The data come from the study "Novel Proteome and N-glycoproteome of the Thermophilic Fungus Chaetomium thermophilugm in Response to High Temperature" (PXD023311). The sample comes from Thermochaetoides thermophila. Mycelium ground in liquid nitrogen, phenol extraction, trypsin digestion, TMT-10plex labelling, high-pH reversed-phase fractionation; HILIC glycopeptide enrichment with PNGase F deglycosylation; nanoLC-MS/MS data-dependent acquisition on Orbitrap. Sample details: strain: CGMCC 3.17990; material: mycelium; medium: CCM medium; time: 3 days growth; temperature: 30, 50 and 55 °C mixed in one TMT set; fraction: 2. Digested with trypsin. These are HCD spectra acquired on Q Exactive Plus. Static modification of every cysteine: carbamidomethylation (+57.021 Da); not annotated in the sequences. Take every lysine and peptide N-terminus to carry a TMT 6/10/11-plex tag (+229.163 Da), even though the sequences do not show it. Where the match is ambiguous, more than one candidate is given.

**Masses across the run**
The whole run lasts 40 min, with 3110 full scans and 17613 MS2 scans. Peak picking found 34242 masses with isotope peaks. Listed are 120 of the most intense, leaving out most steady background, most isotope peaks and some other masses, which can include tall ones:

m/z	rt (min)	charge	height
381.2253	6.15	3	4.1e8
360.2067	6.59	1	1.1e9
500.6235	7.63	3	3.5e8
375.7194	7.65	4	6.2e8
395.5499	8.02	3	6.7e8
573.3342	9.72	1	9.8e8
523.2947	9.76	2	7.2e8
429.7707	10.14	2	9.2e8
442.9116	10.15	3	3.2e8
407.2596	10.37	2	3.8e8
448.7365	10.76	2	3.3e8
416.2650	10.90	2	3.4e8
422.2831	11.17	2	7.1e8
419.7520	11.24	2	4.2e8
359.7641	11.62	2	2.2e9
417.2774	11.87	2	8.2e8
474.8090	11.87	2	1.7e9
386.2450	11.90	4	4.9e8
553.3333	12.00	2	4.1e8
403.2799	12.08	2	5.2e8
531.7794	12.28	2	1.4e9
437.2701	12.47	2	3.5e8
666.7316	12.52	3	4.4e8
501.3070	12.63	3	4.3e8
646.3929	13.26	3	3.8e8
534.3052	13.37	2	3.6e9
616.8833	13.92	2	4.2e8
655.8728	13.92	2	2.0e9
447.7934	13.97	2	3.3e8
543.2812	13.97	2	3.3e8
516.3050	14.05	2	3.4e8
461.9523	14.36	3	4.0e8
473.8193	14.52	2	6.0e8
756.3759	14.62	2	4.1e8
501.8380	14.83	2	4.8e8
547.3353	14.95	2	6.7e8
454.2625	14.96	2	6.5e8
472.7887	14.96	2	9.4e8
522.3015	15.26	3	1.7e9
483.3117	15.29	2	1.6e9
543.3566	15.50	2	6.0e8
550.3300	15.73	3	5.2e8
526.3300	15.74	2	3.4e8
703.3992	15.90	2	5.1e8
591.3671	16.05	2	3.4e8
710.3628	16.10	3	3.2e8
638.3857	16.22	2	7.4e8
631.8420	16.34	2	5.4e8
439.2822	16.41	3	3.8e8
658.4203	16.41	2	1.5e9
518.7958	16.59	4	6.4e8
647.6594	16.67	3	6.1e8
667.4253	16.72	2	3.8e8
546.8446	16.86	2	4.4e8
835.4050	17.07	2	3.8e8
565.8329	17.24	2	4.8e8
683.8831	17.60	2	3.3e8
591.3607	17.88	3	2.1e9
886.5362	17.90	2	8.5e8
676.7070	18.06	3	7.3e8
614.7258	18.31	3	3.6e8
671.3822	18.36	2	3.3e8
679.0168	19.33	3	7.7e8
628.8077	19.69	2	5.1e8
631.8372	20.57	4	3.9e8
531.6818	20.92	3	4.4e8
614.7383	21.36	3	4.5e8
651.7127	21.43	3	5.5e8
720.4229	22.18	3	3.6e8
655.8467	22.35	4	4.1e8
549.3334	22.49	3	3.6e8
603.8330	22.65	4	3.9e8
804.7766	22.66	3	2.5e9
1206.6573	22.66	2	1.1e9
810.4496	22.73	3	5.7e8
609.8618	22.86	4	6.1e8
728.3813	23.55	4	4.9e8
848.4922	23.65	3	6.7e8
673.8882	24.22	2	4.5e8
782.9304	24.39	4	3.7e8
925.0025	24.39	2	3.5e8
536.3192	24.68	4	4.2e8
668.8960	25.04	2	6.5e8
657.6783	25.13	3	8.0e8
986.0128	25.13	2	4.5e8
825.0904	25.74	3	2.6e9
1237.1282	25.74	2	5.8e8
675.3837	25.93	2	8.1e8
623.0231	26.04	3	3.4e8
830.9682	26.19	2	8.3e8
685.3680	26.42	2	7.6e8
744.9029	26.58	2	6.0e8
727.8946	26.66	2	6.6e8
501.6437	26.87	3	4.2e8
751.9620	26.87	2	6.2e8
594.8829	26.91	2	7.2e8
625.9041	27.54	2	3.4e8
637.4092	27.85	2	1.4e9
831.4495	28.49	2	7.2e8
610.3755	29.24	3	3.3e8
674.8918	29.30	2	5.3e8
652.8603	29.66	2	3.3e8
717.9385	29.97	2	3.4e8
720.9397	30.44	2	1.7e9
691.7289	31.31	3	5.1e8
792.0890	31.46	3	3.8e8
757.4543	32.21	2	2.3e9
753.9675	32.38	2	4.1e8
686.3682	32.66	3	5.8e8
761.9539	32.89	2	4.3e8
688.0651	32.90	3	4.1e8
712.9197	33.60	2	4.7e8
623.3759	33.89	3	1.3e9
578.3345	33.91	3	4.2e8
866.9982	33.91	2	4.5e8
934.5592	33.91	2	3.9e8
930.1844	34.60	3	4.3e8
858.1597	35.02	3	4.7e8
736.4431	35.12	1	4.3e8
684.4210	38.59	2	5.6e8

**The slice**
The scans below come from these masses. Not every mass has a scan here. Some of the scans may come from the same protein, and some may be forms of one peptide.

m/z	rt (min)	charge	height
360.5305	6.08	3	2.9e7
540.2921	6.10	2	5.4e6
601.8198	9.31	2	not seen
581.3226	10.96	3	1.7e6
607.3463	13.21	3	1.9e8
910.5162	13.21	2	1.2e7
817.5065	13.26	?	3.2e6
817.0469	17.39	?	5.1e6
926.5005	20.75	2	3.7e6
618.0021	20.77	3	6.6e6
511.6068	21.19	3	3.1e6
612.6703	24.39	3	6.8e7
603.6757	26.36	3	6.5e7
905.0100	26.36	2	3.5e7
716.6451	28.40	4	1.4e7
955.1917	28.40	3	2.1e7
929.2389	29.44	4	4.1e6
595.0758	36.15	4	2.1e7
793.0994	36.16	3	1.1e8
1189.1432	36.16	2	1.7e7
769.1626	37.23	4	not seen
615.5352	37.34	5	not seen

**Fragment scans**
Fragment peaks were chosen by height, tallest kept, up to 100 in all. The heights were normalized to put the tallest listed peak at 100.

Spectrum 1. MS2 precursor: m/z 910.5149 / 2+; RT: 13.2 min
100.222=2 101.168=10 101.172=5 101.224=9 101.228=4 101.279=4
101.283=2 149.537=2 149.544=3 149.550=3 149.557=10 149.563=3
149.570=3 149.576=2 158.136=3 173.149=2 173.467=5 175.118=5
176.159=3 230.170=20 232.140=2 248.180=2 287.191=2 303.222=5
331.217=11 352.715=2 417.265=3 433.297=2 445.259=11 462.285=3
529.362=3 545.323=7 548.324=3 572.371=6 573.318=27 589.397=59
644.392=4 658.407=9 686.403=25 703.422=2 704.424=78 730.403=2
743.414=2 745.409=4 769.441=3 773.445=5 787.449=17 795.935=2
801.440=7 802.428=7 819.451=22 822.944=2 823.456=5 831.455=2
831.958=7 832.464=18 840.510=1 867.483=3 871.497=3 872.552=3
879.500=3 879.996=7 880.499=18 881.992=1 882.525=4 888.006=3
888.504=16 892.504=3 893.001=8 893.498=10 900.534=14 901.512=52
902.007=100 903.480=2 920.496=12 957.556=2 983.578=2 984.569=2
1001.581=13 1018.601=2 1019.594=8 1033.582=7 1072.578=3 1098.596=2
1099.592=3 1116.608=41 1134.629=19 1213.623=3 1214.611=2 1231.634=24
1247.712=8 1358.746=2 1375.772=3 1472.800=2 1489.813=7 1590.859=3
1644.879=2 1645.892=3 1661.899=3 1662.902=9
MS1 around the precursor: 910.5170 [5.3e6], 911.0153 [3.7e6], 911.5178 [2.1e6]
Fragment matches: 175.12 y1, 232.14 y2, 589.40 y3, 704.42 y4, 819.45 y5, 920.50 y6, 1033.58 y7, 1134.63 y8, 1247.71 y9, 1375.77 y10, 1489.81 y11, 745.41 y11++, 331.22 b1, 445.26 b2, 573.32 b3, 686.40 b4, 787.45 b5, 900.53 b6, 1001.58 b7, 1116.61 b8, 1231.63 b9, 823.46 b11++, 572.37 y3-NH3, 801.44 y5-H2O, 802.43 y5-NH3, 1358.75 y10-NH3, 1472.80 y11-NH3, 769.44 b5-H2O, 882.53 b6-H2O, 983.58 b7-H2O, 1098.60 b8-H2O, 1213.62 b9-H2O, 1214.61 b9-NH3, 303.22 a1, 417.27 a2, 545.32 a3, 658.41 a4, 901.51 precursor-H2O++, 902.01 precursor-NH3++, 230.17 cleaved tag, 1099.59 b8-H2O iso1
Hits:
* TNQITITN(deam)DKGR, probability 0.99

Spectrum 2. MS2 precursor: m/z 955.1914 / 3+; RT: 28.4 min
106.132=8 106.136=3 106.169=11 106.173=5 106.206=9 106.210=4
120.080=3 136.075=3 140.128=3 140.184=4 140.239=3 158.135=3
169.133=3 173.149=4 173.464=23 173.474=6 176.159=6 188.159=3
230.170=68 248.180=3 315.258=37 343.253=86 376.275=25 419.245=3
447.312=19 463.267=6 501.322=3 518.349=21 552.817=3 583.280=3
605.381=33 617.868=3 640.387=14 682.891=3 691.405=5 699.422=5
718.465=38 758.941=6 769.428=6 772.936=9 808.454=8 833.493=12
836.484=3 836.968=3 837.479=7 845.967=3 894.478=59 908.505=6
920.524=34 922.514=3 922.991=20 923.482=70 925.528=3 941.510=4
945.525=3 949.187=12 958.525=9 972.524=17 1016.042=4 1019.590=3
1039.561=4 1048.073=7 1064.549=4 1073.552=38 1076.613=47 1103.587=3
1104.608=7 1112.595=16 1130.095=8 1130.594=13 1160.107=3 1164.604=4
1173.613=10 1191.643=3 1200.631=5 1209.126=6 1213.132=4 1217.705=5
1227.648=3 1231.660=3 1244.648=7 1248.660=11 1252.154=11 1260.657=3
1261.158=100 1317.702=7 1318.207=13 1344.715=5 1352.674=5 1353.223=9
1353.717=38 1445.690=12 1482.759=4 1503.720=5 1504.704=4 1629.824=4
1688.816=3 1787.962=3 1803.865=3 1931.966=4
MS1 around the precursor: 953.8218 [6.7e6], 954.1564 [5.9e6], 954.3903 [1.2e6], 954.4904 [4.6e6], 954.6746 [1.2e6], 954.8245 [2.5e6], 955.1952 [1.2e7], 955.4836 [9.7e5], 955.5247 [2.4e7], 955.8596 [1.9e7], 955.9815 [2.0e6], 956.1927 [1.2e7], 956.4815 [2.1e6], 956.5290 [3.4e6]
Fragment matches: 376.28 y1, 447.31 y2, 518.35 y3, 605.38 y4, 718.47 y5, 833.49 y6, 920.52 y7, 1019.59 y8, 1076.61 y9, 1191.64 y10, 1248.66 y11, 1482.76 y13, 1629.82 y14, 1048.07 y18++, 1112.60 y19++, 1261.16 y22++, 343.25 b1, 640.39 b4, 769.43 b5, 925.53 b6, 463.27 b6++, 617.87 b9++, 691.41 b10++, 772.94 b11++, 808.45 b12++, 836.97 b13++, 1787.96 b14, 894.48 b14++, 922.99 b15++, 972.52 b16++, 1016.04 b17++, 1073.55 b18++, 1130.10 b19++, 1173.61 b20++, 1209.13 b21++, 1244.65 b22++, 501.32 y3-NH3, 1039.56 y18-NH3++, 1103.59 y19-H2O++, 1252.15 y22-H2O++, 908.51 b6-NH3, 552.82 b8-NH3++, 1217.71 b9-NH3, 682.89 b10-NH3++, 1064.55 b18-H2O++, 1164.60 b20-H2O++, 315.26 a1, 949.19 precursor-H2O+++, 583.28 internal-PAEER, 120.08 imm(F), 136.08 imm(Y), 230.17 cleaved tag, 1130.59 b19++ iso1
Hits:
* LPAEERPVLFYAGDGVSDLSAAK, probability 0.99

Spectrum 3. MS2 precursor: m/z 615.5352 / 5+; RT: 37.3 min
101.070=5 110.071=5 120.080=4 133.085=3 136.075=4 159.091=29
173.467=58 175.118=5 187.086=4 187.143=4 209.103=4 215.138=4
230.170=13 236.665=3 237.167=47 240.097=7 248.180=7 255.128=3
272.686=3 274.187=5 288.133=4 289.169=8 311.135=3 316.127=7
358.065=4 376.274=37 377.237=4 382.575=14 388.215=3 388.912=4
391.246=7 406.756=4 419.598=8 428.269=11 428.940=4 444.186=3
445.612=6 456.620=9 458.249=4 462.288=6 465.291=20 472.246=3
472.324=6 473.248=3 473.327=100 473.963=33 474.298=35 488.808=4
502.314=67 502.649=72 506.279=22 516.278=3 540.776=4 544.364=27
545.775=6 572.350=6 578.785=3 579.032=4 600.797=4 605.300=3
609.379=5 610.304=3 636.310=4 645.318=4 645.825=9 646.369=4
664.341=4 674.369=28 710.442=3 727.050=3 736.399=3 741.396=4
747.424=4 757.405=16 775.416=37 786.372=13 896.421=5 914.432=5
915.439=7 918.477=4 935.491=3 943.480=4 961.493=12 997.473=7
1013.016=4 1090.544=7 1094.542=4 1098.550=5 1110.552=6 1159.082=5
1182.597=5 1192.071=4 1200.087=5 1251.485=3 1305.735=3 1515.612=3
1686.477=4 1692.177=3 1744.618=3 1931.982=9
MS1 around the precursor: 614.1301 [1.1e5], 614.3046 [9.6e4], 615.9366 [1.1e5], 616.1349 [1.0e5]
Fragment matches: 376.27 y1, 473.33 y2, 237.17 y2++, 544.36 y3, 272.69 y3++, 377.24 b1, 506.28 b2, 674.37 b4, 775.42 b5, 961.49 b6, 1090.54 b7, 1013.02 b16++, 1094.54 b17++, 757.41 b5-H2O, 943.48 b6-H2O, 1200.09 b19-H2O++, 646.37 a4, 747.42 a5, 444.19 internal-WEQ, 101.07 imm(Q), 110.07 imm(H), 120.08 imm(F), 136.08 imm(Y), 159.09 imm(W), 230.17 cleaved tag
Hits:
* FEPATWEQALTEIAHAYQTLAPK, probability 0.99

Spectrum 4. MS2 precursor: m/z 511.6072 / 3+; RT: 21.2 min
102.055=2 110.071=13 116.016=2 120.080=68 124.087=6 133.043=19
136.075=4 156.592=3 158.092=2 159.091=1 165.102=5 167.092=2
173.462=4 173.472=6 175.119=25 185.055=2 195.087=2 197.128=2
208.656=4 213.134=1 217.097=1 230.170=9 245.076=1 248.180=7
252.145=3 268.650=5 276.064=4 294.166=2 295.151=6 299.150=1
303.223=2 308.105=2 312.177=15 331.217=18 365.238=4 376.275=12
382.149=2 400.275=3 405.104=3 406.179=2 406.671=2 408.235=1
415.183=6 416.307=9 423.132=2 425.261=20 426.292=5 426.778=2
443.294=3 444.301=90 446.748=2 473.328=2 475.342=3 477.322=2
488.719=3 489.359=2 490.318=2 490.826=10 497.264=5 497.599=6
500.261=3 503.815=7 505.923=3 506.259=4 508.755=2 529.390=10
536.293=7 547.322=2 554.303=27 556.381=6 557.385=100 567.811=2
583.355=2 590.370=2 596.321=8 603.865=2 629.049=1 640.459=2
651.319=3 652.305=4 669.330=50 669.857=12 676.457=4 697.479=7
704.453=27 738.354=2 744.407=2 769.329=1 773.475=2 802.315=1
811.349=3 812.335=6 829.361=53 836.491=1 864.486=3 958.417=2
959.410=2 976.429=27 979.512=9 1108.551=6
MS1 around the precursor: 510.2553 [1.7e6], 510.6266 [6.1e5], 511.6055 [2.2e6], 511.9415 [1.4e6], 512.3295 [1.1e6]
Fragment matches: 175.12 y1, 312.18 y2, 156.59 y2++, 425.26 y3, 213.13 y3++, 554.30 y4, 669.33 y5, 829.36 y6, 415.18 y6++, 976.43 y7, 488.72 y7++, 331.22 b1, 444.30 b2, 557.39 b3, 704.45 b4, 864.49 b5, 979.51 b6, 1108.55 b7, 158.09 y1-NH3, 294.17 y2-H2O, 295.15 y2-NH3, 408.24 y3-NH3, 536.29 y4-H2O, 268.65 y4-H2O++, 651.32 y5-H2O, 652.31 y5-NH3, 811.35 y6-H2O, 812.34 y6-NH3, 406.18 y6-H2O++, 406.67 y6-NH3++, 958.42 y7-H2O, 959.41 y7-NH3, 426.29 b2-H2O, 303.22 a1, 416.31 a2, 529.39 a3, 676.46 a4, 836.49 a5, 245.08 internal-DE, 276.06 internal-CD, 308.11 internal-FC, 405.10 internal-CDE, 423.13 internal-FCD, 102.06 imm(E), 110.07 imm(H), 120.08 imm(F), 133.04 imm(C(cam)), 230.17 cleaved tag
Hits:
* TIIFCDEIHR, probability 0.99

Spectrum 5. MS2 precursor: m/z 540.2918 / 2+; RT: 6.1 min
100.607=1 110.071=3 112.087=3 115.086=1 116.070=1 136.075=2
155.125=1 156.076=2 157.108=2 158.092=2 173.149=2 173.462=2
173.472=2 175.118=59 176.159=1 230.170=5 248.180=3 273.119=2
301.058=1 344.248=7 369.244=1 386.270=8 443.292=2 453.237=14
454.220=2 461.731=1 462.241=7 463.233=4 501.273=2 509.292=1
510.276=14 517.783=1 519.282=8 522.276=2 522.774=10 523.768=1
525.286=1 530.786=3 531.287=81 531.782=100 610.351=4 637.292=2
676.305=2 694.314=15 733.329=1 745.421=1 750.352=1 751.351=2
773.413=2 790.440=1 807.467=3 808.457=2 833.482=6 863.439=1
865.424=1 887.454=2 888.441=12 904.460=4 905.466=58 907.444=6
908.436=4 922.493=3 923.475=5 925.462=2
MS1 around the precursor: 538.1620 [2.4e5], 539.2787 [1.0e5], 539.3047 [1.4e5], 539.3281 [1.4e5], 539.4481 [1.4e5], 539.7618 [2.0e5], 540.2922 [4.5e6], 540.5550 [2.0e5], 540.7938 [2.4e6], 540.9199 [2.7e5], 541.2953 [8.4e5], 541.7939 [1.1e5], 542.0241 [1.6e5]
Fragment matches: 175.12 y1, 637.29 y5, 694.31 y6, 386.27 b1, 443.29 b2, 790.44 b5, 905.47 b6, 453.24 b6++, 157.11 y1-H2O, 158.09 y1-NH3, 273.12 y2-NH3, 676.31 y6-H2O, 610.35 b4-NH3, 773.41 b5-NH3, 887.45 b6-H2O, 888.44 b6-NH3, 531.29 precursor-H2O++, 531.78 precursor-NH3++, 112.09 imm(R-NH3), 136.08 imm(Y), 230.17 cleaved tag
Hits:
* RGPSYDR, probability 0.90

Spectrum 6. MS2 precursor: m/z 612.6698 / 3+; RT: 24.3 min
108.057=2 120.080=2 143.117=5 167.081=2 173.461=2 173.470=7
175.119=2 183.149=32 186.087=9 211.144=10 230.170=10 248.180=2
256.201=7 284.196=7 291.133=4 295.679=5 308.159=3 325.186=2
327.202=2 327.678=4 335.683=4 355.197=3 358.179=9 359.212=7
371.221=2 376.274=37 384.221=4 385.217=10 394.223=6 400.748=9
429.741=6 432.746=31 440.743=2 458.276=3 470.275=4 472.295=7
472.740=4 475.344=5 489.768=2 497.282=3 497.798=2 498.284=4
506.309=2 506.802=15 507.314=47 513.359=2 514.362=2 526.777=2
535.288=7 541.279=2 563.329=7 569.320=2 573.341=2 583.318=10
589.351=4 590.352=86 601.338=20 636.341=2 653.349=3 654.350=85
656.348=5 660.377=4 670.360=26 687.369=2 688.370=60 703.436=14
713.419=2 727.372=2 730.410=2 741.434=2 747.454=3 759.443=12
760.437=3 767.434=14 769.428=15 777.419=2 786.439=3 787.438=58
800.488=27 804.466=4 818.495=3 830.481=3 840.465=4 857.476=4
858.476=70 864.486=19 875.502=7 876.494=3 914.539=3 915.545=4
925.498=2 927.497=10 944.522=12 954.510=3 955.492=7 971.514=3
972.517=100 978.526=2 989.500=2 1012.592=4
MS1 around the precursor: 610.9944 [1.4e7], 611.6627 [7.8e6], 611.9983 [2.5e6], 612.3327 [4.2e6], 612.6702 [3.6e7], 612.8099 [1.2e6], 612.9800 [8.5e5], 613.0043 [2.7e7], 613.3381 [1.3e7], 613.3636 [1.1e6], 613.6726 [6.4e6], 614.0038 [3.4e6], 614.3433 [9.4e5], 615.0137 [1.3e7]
Fragment matches: 376.27 y1, 507.31 y2, 654.35 y3, 327.68 y3++, 767.43 y4, 384.22 y4++, 864.49 y5, 432.75 y5++, 978.53 y6, 489.77 y6++, 359.21 b1, 472.30 b2, 601.34 b3, 688.37 b4, 787.44 b5, 858.48 b6, 972.52 b7, 590.35 y3-CH4SO, 636.34 y3-H2O, 295.68 y3-CH4SO++, 703.44 y4-CH4SO, 800.49 y5-CH4SO, 400.75 y5-CH4SO++, 670.36 b4-H2O, 769.43 b5-H2O, 840.47 b6-H2O, 954.51 b7-H2O, 955.49 b7-NH3, 573.34 a3, 660.38 a4, 759.44 a5, 830.48 a6, 944.52 a7, 183.15 internal-PI-CO, 186.09 internal-AN, 211.14 internal-PI, 325.19 internal-NPI, 358.18 internal-PIM(ox), 230.17 cleaved tag
Hits:
* ELESVANPIM(ox)MK, probability 0.99

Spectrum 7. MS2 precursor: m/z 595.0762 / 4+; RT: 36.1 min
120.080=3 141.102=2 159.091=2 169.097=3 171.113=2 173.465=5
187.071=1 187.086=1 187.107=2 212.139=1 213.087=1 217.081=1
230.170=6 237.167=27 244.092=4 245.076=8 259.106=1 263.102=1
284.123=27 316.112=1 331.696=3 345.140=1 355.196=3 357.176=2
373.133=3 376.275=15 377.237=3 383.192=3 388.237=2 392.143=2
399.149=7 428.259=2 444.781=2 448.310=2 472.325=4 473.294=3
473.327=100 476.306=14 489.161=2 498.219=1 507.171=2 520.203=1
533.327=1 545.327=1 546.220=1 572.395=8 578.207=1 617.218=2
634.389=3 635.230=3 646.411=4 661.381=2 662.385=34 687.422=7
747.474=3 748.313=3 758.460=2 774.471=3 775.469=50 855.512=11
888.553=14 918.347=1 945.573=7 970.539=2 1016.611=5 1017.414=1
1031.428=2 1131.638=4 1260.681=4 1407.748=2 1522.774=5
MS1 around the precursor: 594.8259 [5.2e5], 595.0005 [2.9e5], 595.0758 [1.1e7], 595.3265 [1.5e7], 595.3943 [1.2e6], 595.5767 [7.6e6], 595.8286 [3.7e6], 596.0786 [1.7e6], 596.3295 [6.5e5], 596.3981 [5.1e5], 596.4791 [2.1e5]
Fragment matches: 376.28 y1, 473.33 y2, 237.17 y2++, 572.40 y3, 687.42 y4, 758.46 y5, 855.51 y6, 428.26 y6++, 970.54 y7, 377.24 b1, 476.31 b2, 662.39 b3, 775.47 b4, 888.55 b5, 945.57 b6, 1016.61 b7, 1131.64 b8, 1260.68 b9, 1407.75 b10, 1522.77 b11, 448.31 a2, 634.39 a3, 747.47 a4, 141.10 internal-PA-CO, 169.10 internal-PA, 171.11 internal-LG, 187.07 internal-AD, 213.09 internal-DP, 217.08 internal-DE-CO, 244.09 internal-GAD, 245.08 internal-DE, 263.10 internal-FD, 284.12 internal-DPA, 316.11 internal-ADE, 357.18 internal-LGAD, 373.13 internal-GADE, 383.19 internal-PADV, 392.14 internal-DEF, 399.15 internal-DPAD, 507.17 internal-DEFD, 120.08 imm(F), 159.09 imm(W), 230.17 cleaved tag
Hits:
* FVWLLGADEFDPADVPK, probability 0.99

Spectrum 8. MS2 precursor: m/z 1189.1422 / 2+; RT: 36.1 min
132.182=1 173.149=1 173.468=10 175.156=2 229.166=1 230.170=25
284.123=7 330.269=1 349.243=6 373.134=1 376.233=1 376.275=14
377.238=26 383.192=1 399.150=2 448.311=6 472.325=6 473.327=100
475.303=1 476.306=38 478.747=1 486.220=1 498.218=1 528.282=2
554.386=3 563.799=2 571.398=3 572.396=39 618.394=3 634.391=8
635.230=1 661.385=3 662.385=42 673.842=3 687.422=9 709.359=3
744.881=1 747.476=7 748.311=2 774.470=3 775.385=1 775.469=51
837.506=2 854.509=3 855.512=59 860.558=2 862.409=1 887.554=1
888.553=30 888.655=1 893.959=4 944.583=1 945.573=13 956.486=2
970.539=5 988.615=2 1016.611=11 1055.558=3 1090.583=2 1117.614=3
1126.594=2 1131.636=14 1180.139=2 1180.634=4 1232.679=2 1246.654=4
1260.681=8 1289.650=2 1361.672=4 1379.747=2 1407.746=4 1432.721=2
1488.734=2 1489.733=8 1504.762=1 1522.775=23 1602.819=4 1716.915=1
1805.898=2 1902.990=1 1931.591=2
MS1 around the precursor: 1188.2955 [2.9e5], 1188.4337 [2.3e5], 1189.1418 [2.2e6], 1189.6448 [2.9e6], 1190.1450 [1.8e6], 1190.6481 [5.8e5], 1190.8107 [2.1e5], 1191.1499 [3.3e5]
Same neutral mass as scan 7, in a different charge state and at about the same time. Recurring here: that scan's b10, b11, y1, y2, y3, y4, y6 and y7.
Fragment matches: 376.28 y1, 473.33 y2, 572.40 y3, 687.42 y4, 855.51 y6, 970.54 y7, 1117.61 y8, 1246.65 y9, 1361.67 y10, 1432.72 y11, 1489.73 y12, 1602.82 y13, 377.24 b1, 476.31 b2, 662.39 b3, 775.47 b4, 888.55 b5, 945.57 b6, 1016.61 b7, 1131.64 b8, 1260.68 b9, 1407.75 b10, 1522.78 b11, 1805.90 b14, 554.39 y3-H2O, 837.51 y6-H2O, 1504.76 b11-H2O, 349.24 a1, 448.31 a2, 634.39 a3, 747.48 a4, 860.56 a5, 988.62 a7, 1232.68 a9, 1379.75 a10, 1180.14 precursor-H2O++, 1180.63 precursor-NH3++, 284.12 internal-DPA, 373.13 internal-GADE, 383.19 internal-PADV, 399.15 internal-DPAD, 230.17 cleaved tag
Hits:
* FVWLLGADEFDPADVPK, probability 0.99

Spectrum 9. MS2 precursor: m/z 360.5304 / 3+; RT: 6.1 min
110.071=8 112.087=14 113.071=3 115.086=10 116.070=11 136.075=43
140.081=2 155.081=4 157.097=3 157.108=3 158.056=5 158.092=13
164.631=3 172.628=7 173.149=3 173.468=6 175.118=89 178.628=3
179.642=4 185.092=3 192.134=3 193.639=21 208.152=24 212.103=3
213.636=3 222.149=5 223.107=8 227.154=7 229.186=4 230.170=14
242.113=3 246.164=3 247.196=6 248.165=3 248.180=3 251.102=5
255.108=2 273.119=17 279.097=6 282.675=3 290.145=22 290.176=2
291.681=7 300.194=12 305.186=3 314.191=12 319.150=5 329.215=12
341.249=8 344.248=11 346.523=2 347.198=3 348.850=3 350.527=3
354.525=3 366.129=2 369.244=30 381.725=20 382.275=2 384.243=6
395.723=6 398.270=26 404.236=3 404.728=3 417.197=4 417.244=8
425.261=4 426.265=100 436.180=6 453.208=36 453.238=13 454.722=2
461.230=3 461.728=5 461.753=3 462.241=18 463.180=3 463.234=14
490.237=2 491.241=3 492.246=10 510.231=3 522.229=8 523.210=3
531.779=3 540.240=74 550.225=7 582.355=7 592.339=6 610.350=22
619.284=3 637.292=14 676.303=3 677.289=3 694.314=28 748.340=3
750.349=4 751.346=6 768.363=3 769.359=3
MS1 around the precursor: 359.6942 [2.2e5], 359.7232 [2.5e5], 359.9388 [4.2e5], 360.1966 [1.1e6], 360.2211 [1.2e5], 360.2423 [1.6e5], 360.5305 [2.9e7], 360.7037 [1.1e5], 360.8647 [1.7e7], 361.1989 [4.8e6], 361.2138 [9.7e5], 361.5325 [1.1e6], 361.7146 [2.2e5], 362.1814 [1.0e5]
Same neutral mass as scan 5, in a different charge state and at about the same time. The peaks in common include scan 5's b6++, y1, y5 and y6.
Fragment matches: 175.12 y1, 290.15 y2, 453.21 y3, 540.24 y4, 637.29 y5, 319.15 y5++, 694.31 y6, 193.64 b1++, 222.15 b2++, 314.19 b4++, 395.72 b5++, 453.24 b6++, 157.11 y1-H2O, 158.09 y1-NH3, 273.12 y2-NH3, 436.18 y3-NH3, 522.23 y4-H2O, 523.21 y4-NH3, 619.28 y5-H2O, 676.30 y6-H2O, 677.29 y6-NH3, 426.27 b2-NH3, 213.64 b2-NH3++, 610.35 b4-NH3, 305.19 b4-H2O++, 354.53 precursor-H2O+++, 155.08 internal-GP, 157.10 internal-PS-CO, 185.09 internal-PS, 223.11 internal-SY-CO, 242.11 internal-GPS, 251.10 internal-SY, 279.10 internal-YD, 366.13 internal-SYD, 463.18 internal-PSYD, 112.09 imm(R-NH3), 136.08 imm(Y), 230.17 cleaved tag
Hits:
* RGPSYDR, probability 0.99

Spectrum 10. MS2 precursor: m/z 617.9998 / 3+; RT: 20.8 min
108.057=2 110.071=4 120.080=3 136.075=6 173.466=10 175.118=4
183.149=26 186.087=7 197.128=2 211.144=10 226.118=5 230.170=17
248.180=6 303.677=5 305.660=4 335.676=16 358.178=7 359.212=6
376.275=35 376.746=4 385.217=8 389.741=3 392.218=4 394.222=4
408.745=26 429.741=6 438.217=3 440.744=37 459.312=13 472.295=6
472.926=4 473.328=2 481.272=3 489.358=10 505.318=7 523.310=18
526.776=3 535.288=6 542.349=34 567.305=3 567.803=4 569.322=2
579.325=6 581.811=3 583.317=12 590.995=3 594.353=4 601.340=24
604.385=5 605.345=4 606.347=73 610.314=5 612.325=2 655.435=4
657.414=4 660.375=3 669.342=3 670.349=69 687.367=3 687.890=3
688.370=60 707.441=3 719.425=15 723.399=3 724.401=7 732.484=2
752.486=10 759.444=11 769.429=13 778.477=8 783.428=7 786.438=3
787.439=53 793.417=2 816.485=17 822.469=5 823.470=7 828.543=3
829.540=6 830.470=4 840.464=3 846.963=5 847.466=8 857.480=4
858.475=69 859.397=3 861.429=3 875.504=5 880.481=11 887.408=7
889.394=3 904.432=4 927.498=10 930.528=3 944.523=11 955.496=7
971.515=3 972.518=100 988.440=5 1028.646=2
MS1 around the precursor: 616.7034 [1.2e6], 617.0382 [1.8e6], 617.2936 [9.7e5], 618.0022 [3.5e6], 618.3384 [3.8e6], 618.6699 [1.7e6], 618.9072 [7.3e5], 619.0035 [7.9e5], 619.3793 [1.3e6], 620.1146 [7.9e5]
Relative to scan 6, the neutral mass is about 15.99 Da heavier. Recurring here: scan 6's b1, b2, b3, b4, b5, b6, b7 and y1. Shifted by that mass, divided by the ion's charge: scan 6's y2 to 523.31, y3 to 670.35, y3++ to 335.68, y4 to 783.43, y4++ to 392.22.
Fragment matches: 376.28 y1, 523.31 y2, 670.35 y3, 335.68 y3++, 783.43 y4, 392.22 y4++, 880.48 y5, 440.74 y5++, 359.21 b1, 472.30 b2, 601.34 b3, 688.37 b4, 787.44 b5, 858.48 b6, 972.52 b7, 459.31 y2-CH4SO, 606.35 y3-CH4SO, 303.68 y3-CH4SO++, 816.49 y5-CH4SO, 408.75 y5-CH4SO++, 930.53 y6-CH4SO, 769.43 b5-H2O, 840.46 b6-H2O, 955.50 b7-NH3, 660.38 a4, 759.44 a5, 944.52 a7, 612.33 precursor-NH3+++, 183.15 internal-PI-CO, 186.09 internal-AN, 211.14 internal-PI, 358.18 internal-PIM(ox), 230.17 cleaved tag
Hits:
* ELESVANPIM(ox)M(ox)K, probability 0.99

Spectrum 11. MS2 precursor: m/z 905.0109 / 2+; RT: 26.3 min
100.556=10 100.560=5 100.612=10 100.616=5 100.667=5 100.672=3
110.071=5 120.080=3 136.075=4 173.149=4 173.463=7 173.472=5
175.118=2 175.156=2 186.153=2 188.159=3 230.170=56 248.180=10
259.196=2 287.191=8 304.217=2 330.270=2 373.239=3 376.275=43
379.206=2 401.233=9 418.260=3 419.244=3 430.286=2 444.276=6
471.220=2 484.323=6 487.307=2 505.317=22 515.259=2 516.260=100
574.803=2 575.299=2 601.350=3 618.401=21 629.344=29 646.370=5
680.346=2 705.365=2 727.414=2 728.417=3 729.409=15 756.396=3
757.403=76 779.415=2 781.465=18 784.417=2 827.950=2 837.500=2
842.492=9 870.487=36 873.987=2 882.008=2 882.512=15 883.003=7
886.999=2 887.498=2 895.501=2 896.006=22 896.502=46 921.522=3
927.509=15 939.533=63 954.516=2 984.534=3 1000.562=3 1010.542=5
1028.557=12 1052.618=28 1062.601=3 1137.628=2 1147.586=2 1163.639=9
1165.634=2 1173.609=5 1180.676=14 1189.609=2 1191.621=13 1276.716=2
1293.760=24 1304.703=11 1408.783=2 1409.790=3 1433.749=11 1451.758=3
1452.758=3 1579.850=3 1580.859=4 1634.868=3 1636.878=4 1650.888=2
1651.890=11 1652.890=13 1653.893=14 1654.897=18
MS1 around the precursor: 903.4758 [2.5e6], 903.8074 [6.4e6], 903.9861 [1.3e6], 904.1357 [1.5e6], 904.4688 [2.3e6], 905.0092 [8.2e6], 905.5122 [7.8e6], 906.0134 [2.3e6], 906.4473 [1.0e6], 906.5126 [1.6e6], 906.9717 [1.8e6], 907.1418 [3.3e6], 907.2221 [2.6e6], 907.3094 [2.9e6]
Fragment matches: 376.28 y1, 505.32 y2, 618.40 y3, 781.47 y4, 882.51 y5, 939.53 y6, 1052.62 y7, 1180.68 y8, 1293.76 y9, 1408.78 y10, 287.19 b1, 401.23 b2, 516.26 b3, 629.34 b4, 757.40 b5, 870.49 b6, 927.51 b7, 1028.56 b8, 1191.62 b9, 1304.70 b10, 1433.75 b11, 487.31 y2-H2O, 921.52 y6-H2O, 1163.64 y8-NH3, 1010.54 b8-H2O, 1173.61 b9-H2O, 259.20 a1, 373.24 a2, 601.35 a4, 729.41 a5, 842.49 a6, 1000.56 a8, 1276.72 a10, 896.01 precursor-H2O++, 896.50 precursor-NH3++, 471.22 internal-NDLQ, 136.08 imm(Y), 230.17 cleaved tag, 1409.79 y10 iso1
Hits:
* GNDLQIGTYLEK, probability 0.99

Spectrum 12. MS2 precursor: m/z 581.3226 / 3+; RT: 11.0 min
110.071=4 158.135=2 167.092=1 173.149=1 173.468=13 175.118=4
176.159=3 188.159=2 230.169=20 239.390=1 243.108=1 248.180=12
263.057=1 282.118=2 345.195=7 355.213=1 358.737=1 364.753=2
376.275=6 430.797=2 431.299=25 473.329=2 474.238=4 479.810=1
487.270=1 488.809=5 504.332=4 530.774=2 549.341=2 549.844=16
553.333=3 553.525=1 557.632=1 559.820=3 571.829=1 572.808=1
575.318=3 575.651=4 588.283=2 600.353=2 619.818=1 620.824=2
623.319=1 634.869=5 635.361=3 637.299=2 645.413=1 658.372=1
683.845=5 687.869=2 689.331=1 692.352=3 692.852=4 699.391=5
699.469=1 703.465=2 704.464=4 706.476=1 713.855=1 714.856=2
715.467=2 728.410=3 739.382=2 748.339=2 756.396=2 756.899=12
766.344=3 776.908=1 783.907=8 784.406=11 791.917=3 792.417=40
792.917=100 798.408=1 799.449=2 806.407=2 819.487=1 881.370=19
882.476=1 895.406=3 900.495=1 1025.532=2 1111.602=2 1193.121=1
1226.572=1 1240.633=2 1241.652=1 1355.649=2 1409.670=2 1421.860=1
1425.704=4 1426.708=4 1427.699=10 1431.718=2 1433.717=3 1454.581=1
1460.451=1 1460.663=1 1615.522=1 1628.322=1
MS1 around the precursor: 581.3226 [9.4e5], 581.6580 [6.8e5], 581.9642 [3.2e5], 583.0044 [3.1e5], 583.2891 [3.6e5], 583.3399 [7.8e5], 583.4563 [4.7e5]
Fragment matches: 376.28 y1, 504.33 y2, 431.30 y3++, 488.81 y4++, 553.33 y5++, 634.87 y6++, 699.39 y7++, 345.20 b1, 474.24 b2, 637.30 b3, 766.34 b4, 881.37 b5, 619.82 b6++, 683.85 b7++, 479.81 y4-H2O++, 748.34 b4-H2O, 575.32 precursor-H2O+++, 575.65 precursor-NH3+++, 230.17 cleaved tag
Hits:
* DEYEDKQK, probability 0.99

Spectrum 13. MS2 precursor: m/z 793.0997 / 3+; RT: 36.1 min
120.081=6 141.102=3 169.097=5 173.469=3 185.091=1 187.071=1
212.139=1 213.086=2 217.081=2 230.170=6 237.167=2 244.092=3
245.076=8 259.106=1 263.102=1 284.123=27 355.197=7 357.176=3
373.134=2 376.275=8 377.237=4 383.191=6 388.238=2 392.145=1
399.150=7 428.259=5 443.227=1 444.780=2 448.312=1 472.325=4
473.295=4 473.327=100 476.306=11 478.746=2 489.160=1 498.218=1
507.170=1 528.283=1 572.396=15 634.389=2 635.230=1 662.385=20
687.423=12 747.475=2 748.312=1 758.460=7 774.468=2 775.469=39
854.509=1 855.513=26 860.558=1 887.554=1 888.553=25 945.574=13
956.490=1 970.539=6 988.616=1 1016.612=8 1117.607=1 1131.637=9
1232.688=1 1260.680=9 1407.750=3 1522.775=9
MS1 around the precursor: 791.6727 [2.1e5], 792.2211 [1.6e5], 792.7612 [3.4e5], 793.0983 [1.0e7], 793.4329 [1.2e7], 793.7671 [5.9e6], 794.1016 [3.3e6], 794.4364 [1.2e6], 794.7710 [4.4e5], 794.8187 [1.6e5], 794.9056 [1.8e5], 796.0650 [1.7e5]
Same neutral mass as scan 7, in a different charge state and at about the same time. Recurring here: scan 7's y2, y2++, y3, y4, y5, y6, y6++ and y7.
Fragment matches: 376.28 y1, 473.33 y2, 237.17 y2++, 572.40 y3, 687.42 y4, 758.46 y5, 855.51 y6, 428.26 y6++, 970.54 y7, 1117.61 y8, 377.24 b1, 476.31 b2, 662.39 b3, 775.47 b4, 888.55 b5, 945.57 b6, 1016.61 b7, 1131.64 b8, 1260.68 b9, 1407.75 b10, 1522.78 b11, 448.31 a2, 634.39 a3, 747.48 a4, 860.56 a5, 988.62 a7, 1232.69 a9, 141.10 internal-PA-CO, 169.10 internal-PA, 185.09 internal-DP-CO, 187.07 internal-AD, 213.09 internal-DP, 217.08 internal-DE-CO, 244.09 internal-GAD, 245.08 internal-DE, 263.10 internal-FD, 284.12 internal-DPA, 357.18 internal-LGAD, 373.13 internal-GADE, 383.19 internal-PADV, 392.15 internal-DEF, 399.15 internal-DPAD, 507.17 internal-DEFD, 120.08 imm(F), 230.17 cleaved tag
Hits:
* FVWLLGADEFDPADVPK, probability 0.99

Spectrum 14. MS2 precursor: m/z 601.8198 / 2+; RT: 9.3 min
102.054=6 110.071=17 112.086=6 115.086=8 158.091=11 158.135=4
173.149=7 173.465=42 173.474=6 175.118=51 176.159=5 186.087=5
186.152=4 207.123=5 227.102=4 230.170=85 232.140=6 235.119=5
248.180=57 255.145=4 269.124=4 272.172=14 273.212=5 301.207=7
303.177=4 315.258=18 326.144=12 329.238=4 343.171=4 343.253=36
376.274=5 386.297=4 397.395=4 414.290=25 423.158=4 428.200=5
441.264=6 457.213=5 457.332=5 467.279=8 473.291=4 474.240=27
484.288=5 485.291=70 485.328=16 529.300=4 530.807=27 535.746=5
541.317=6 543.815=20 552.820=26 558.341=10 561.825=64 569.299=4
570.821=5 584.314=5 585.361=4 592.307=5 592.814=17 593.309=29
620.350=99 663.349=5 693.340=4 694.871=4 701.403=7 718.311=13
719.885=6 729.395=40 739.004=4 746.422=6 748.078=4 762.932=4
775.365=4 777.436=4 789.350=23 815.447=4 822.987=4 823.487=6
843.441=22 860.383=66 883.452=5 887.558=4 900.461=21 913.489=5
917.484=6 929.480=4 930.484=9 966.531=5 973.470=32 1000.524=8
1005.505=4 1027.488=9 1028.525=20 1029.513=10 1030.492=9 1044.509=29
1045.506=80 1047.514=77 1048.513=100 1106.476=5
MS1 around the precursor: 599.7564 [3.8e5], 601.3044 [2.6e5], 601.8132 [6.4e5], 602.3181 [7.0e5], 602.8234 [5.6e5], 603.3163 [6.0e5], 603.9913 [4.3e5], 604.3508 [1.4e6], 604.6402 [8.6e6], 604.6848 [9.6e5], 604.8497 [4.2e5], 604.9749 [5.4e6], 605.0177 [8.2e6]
Fragment matches: 175.12 y1, 303.18 y2, 474.24 y4, 718.31 y6, 789.35 y7, 860.38 y8, 343.25 b1, 414.29 b2, 485.33 b3, 729.40 b5, 843.44 b6, 900.46 b7, 1028.53 b8, 158.09 y1-NH3, 343.17 y3-NH3, 457.21 y4-NH3, 315.26 a1, 386.30 a2, 457.33 a3, 701.40 a5, 815.45 a6, 1000.52 a8, 592.81 precursor-H2O++, 593.31 precursor-NH3++, 102.05 imm(E), 112.09 imm(R-NH3), 230.17 cleaved tag
Hits:
* LAADENGQR, probability 0.99

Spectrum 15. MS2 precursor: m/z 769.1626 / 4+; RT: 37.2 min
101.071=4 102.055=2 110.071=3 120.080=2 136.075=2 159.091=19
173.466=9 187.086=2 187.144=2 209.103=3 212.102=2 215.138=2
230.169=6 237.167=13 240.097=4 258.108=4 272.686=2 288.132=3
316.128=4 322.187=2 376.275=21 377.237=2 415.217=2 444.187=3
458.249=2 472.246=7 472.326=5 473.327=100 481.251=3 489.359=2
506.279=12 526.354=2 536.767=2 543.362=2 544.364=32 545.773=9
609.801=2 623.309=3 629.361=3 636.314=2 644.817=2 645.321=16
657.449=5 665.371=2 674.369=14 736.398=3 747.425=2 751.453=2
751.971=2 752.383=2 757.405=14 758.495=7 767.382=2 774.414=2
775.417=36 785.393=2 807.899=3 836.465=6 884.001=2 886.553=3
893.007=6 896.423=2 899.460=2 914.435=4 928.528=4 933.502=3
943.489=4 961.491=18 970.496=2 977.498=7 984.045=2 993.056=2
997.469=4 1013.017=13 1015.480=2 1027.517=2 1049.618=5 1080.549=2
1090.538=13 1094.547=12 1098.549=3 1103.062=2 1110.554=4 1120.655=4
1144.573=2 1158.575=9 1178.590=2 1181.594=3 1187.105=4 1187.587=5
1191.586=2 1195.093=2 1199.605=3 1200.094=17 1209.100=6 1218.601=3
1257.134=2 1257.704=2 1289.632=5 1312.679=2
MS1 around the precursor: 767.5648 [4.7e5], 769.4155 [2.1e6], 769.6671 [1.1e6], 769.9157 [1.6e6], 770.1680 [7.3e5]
Same neutral mass as scan 3, in a different charge state and at about the same time. Shared peaks include that scan's b7, b16++, b17++, y1, y2, y2++, y3 and y3++.
Fragment matches: 376.28 y1, 473.33 y2, 237.17 y2++, 544.36 y3, 272.69 y3++, 657.45 y4, 758.50 y5, 886.55 y6, 1049.62 y7, 1120.66 y8, 1257.70 y9, 629.36 y9++, 836.47 y13++, 893.01 y14++, 928.53 y15++, 377.24 b1, 506.28 b2, 674.37 b4, 775.42 b5, 961.49 b6, 1090.54 b7, 1218.60 b8, 1289.63 b9, 977.50 b15++, 1013.02 b16++, 1094.55 b17++, 1158.58 b18++, 1209.10 b19++, 526.35 y3-H2O, 884.00 y14-H2O++, 984.05 y16-NH3++, 757.41 b5-H2O, 943.49 b6-H2O, 1200.09 b19-H2O++, 1257.13 b20-NH3++, 747.43 a5, 933.50 a6, 187.14 internal-LT-CO, 209.10 internal-AH, 215.14 internal-LT, 240.10 internal-EQ-H2O, 258.11 internal-EQ, 288.13 internal-TW, 316.13 internal-WE, 322.19 internal-IAH, 415.22 internal-ALTE, 444.19 internal-WEQ, 101.07 imm(Q), 102.06 imm(E), 110.07 imm(H), 120.08 imm(F), 136.08 imm(Y), 159.09 imm(W), 230.17 cleaved tag
Hits:
* FEPATWEQALTEIAHAYQTLAPK, probability 0.99

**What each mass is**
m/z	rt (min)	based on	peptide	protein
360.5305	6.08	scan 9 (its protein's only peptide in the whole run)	RGPSYDR	RRM domain-containing protein (G0SE27) (rests on one peptide)
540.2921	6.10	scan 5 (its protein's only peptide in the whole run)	RGPSYDR	RRM domain-containing protein (G0SE27) (rests on one peptide)
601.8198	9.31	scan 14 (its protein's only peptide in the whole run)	LAADENGQR	Uncharacterized protein (G0SAQ0) (rests on one peptide)
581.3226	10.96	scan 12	DEYEDKQK	Heat shock protein 70-like protein (G0RYP6)
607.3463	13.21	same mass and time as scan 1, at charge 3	TNQITITN(deam)DKGR	Heat shock protein 70-like protein (G0RYP6)
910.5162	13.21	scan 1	TNQITITN(deam)DKGR	Heat shock protein 70-like protein (G0RYP6)
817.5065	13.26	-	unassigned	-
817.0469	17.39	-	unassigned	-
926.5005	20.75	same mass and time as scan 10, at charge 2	ELESVANPIM(ox)M(ox)K	Heat shock protein 70-like protein (G0RYP6)
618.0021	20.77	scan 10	ELESVANPIM(ox)M(ox)K	Heat shock protein 70-like protein (G0RYP6)
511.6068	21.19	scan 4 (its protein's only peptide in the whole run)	TIIFCDEIHR	UBZ4-type domain-containing protein (G0RYY0) (rests on one peptide)
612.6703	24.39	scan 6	ELESVANPIM(ox)MK	Heat shock protein 70-like protein (G0RYP6)
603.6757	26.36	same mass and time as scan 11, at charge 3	GNDLQIGTYLEK	NADH-ubiquinone oxidoreductase 78 kDa subunit, mitochondrial (G0RYA1)
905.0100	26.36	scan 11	GNDLQIGTYLEK	NADH-ubiquinone oxidoreductase 78 kDa subunit, mitochondrial (G0RYA1)
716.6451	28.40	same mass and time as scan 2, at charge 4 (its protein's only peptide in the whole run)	LPAEERPVLFYAGDGVSDLSAAK	Phosphatase-like protein (G0S7P6) (rests on one peptide)
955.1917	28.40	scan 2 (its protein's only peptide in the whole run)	LPAEERPVLFYAGDGVSDLSAAK	Phosphatase-like protein (G0S7P6) (rests on one peptide)
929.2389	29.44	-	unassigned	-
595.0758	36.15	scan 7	FVWLLGADEFDPADVPK	NADH-ubiquinone oxidoreductase 78 kDa subunit, mitochondrial (G0RYA1)
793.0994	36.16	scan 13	FVWLLGADEFDPADVPK	NADH-ubiquinone oxidoreductase 78 kDa subunit, mitochondrial (G0RYA1)
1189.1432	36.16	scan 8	FVWLLGADEFDPADVPK	NADH-ubiquinone oxidoreductase 78 kDa subunit, mitochondrial (G0RYA1)
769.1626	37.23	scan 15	FEPATWEQALTEIAHAYQTLAPK	NADH-ubiquinone oxidoreductase 78 kDa subunit, mitochondrial (G0RYA1)
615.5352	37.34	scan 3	FEPATWEQALTEIAHAYQTLAPK	NADH-ubiquinone oxidoreductase 78 kDa subunit, mitochondrial (G0RYA1)

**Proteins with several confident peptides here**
- Scans 1, 6, 10 and 12: 3 peptides of Heat shock protein 70-like protein (CTHT_0007430, G0RYP6, Chaetomium thermophilum). These scans cover residues 497-508 and 589-608 of its 649 residues.
- Scans 3, 7, 8, 11, 13 and 15: 3 peptides of NADH-ubiquinone oxidoreductase 78 kDa subunit, mitochondrial (CTHT_0005960, G0RYA1, Chaetomium thermophilum). These scans cover residues 213-224, 325-347 and 556-572 of its 750 residues.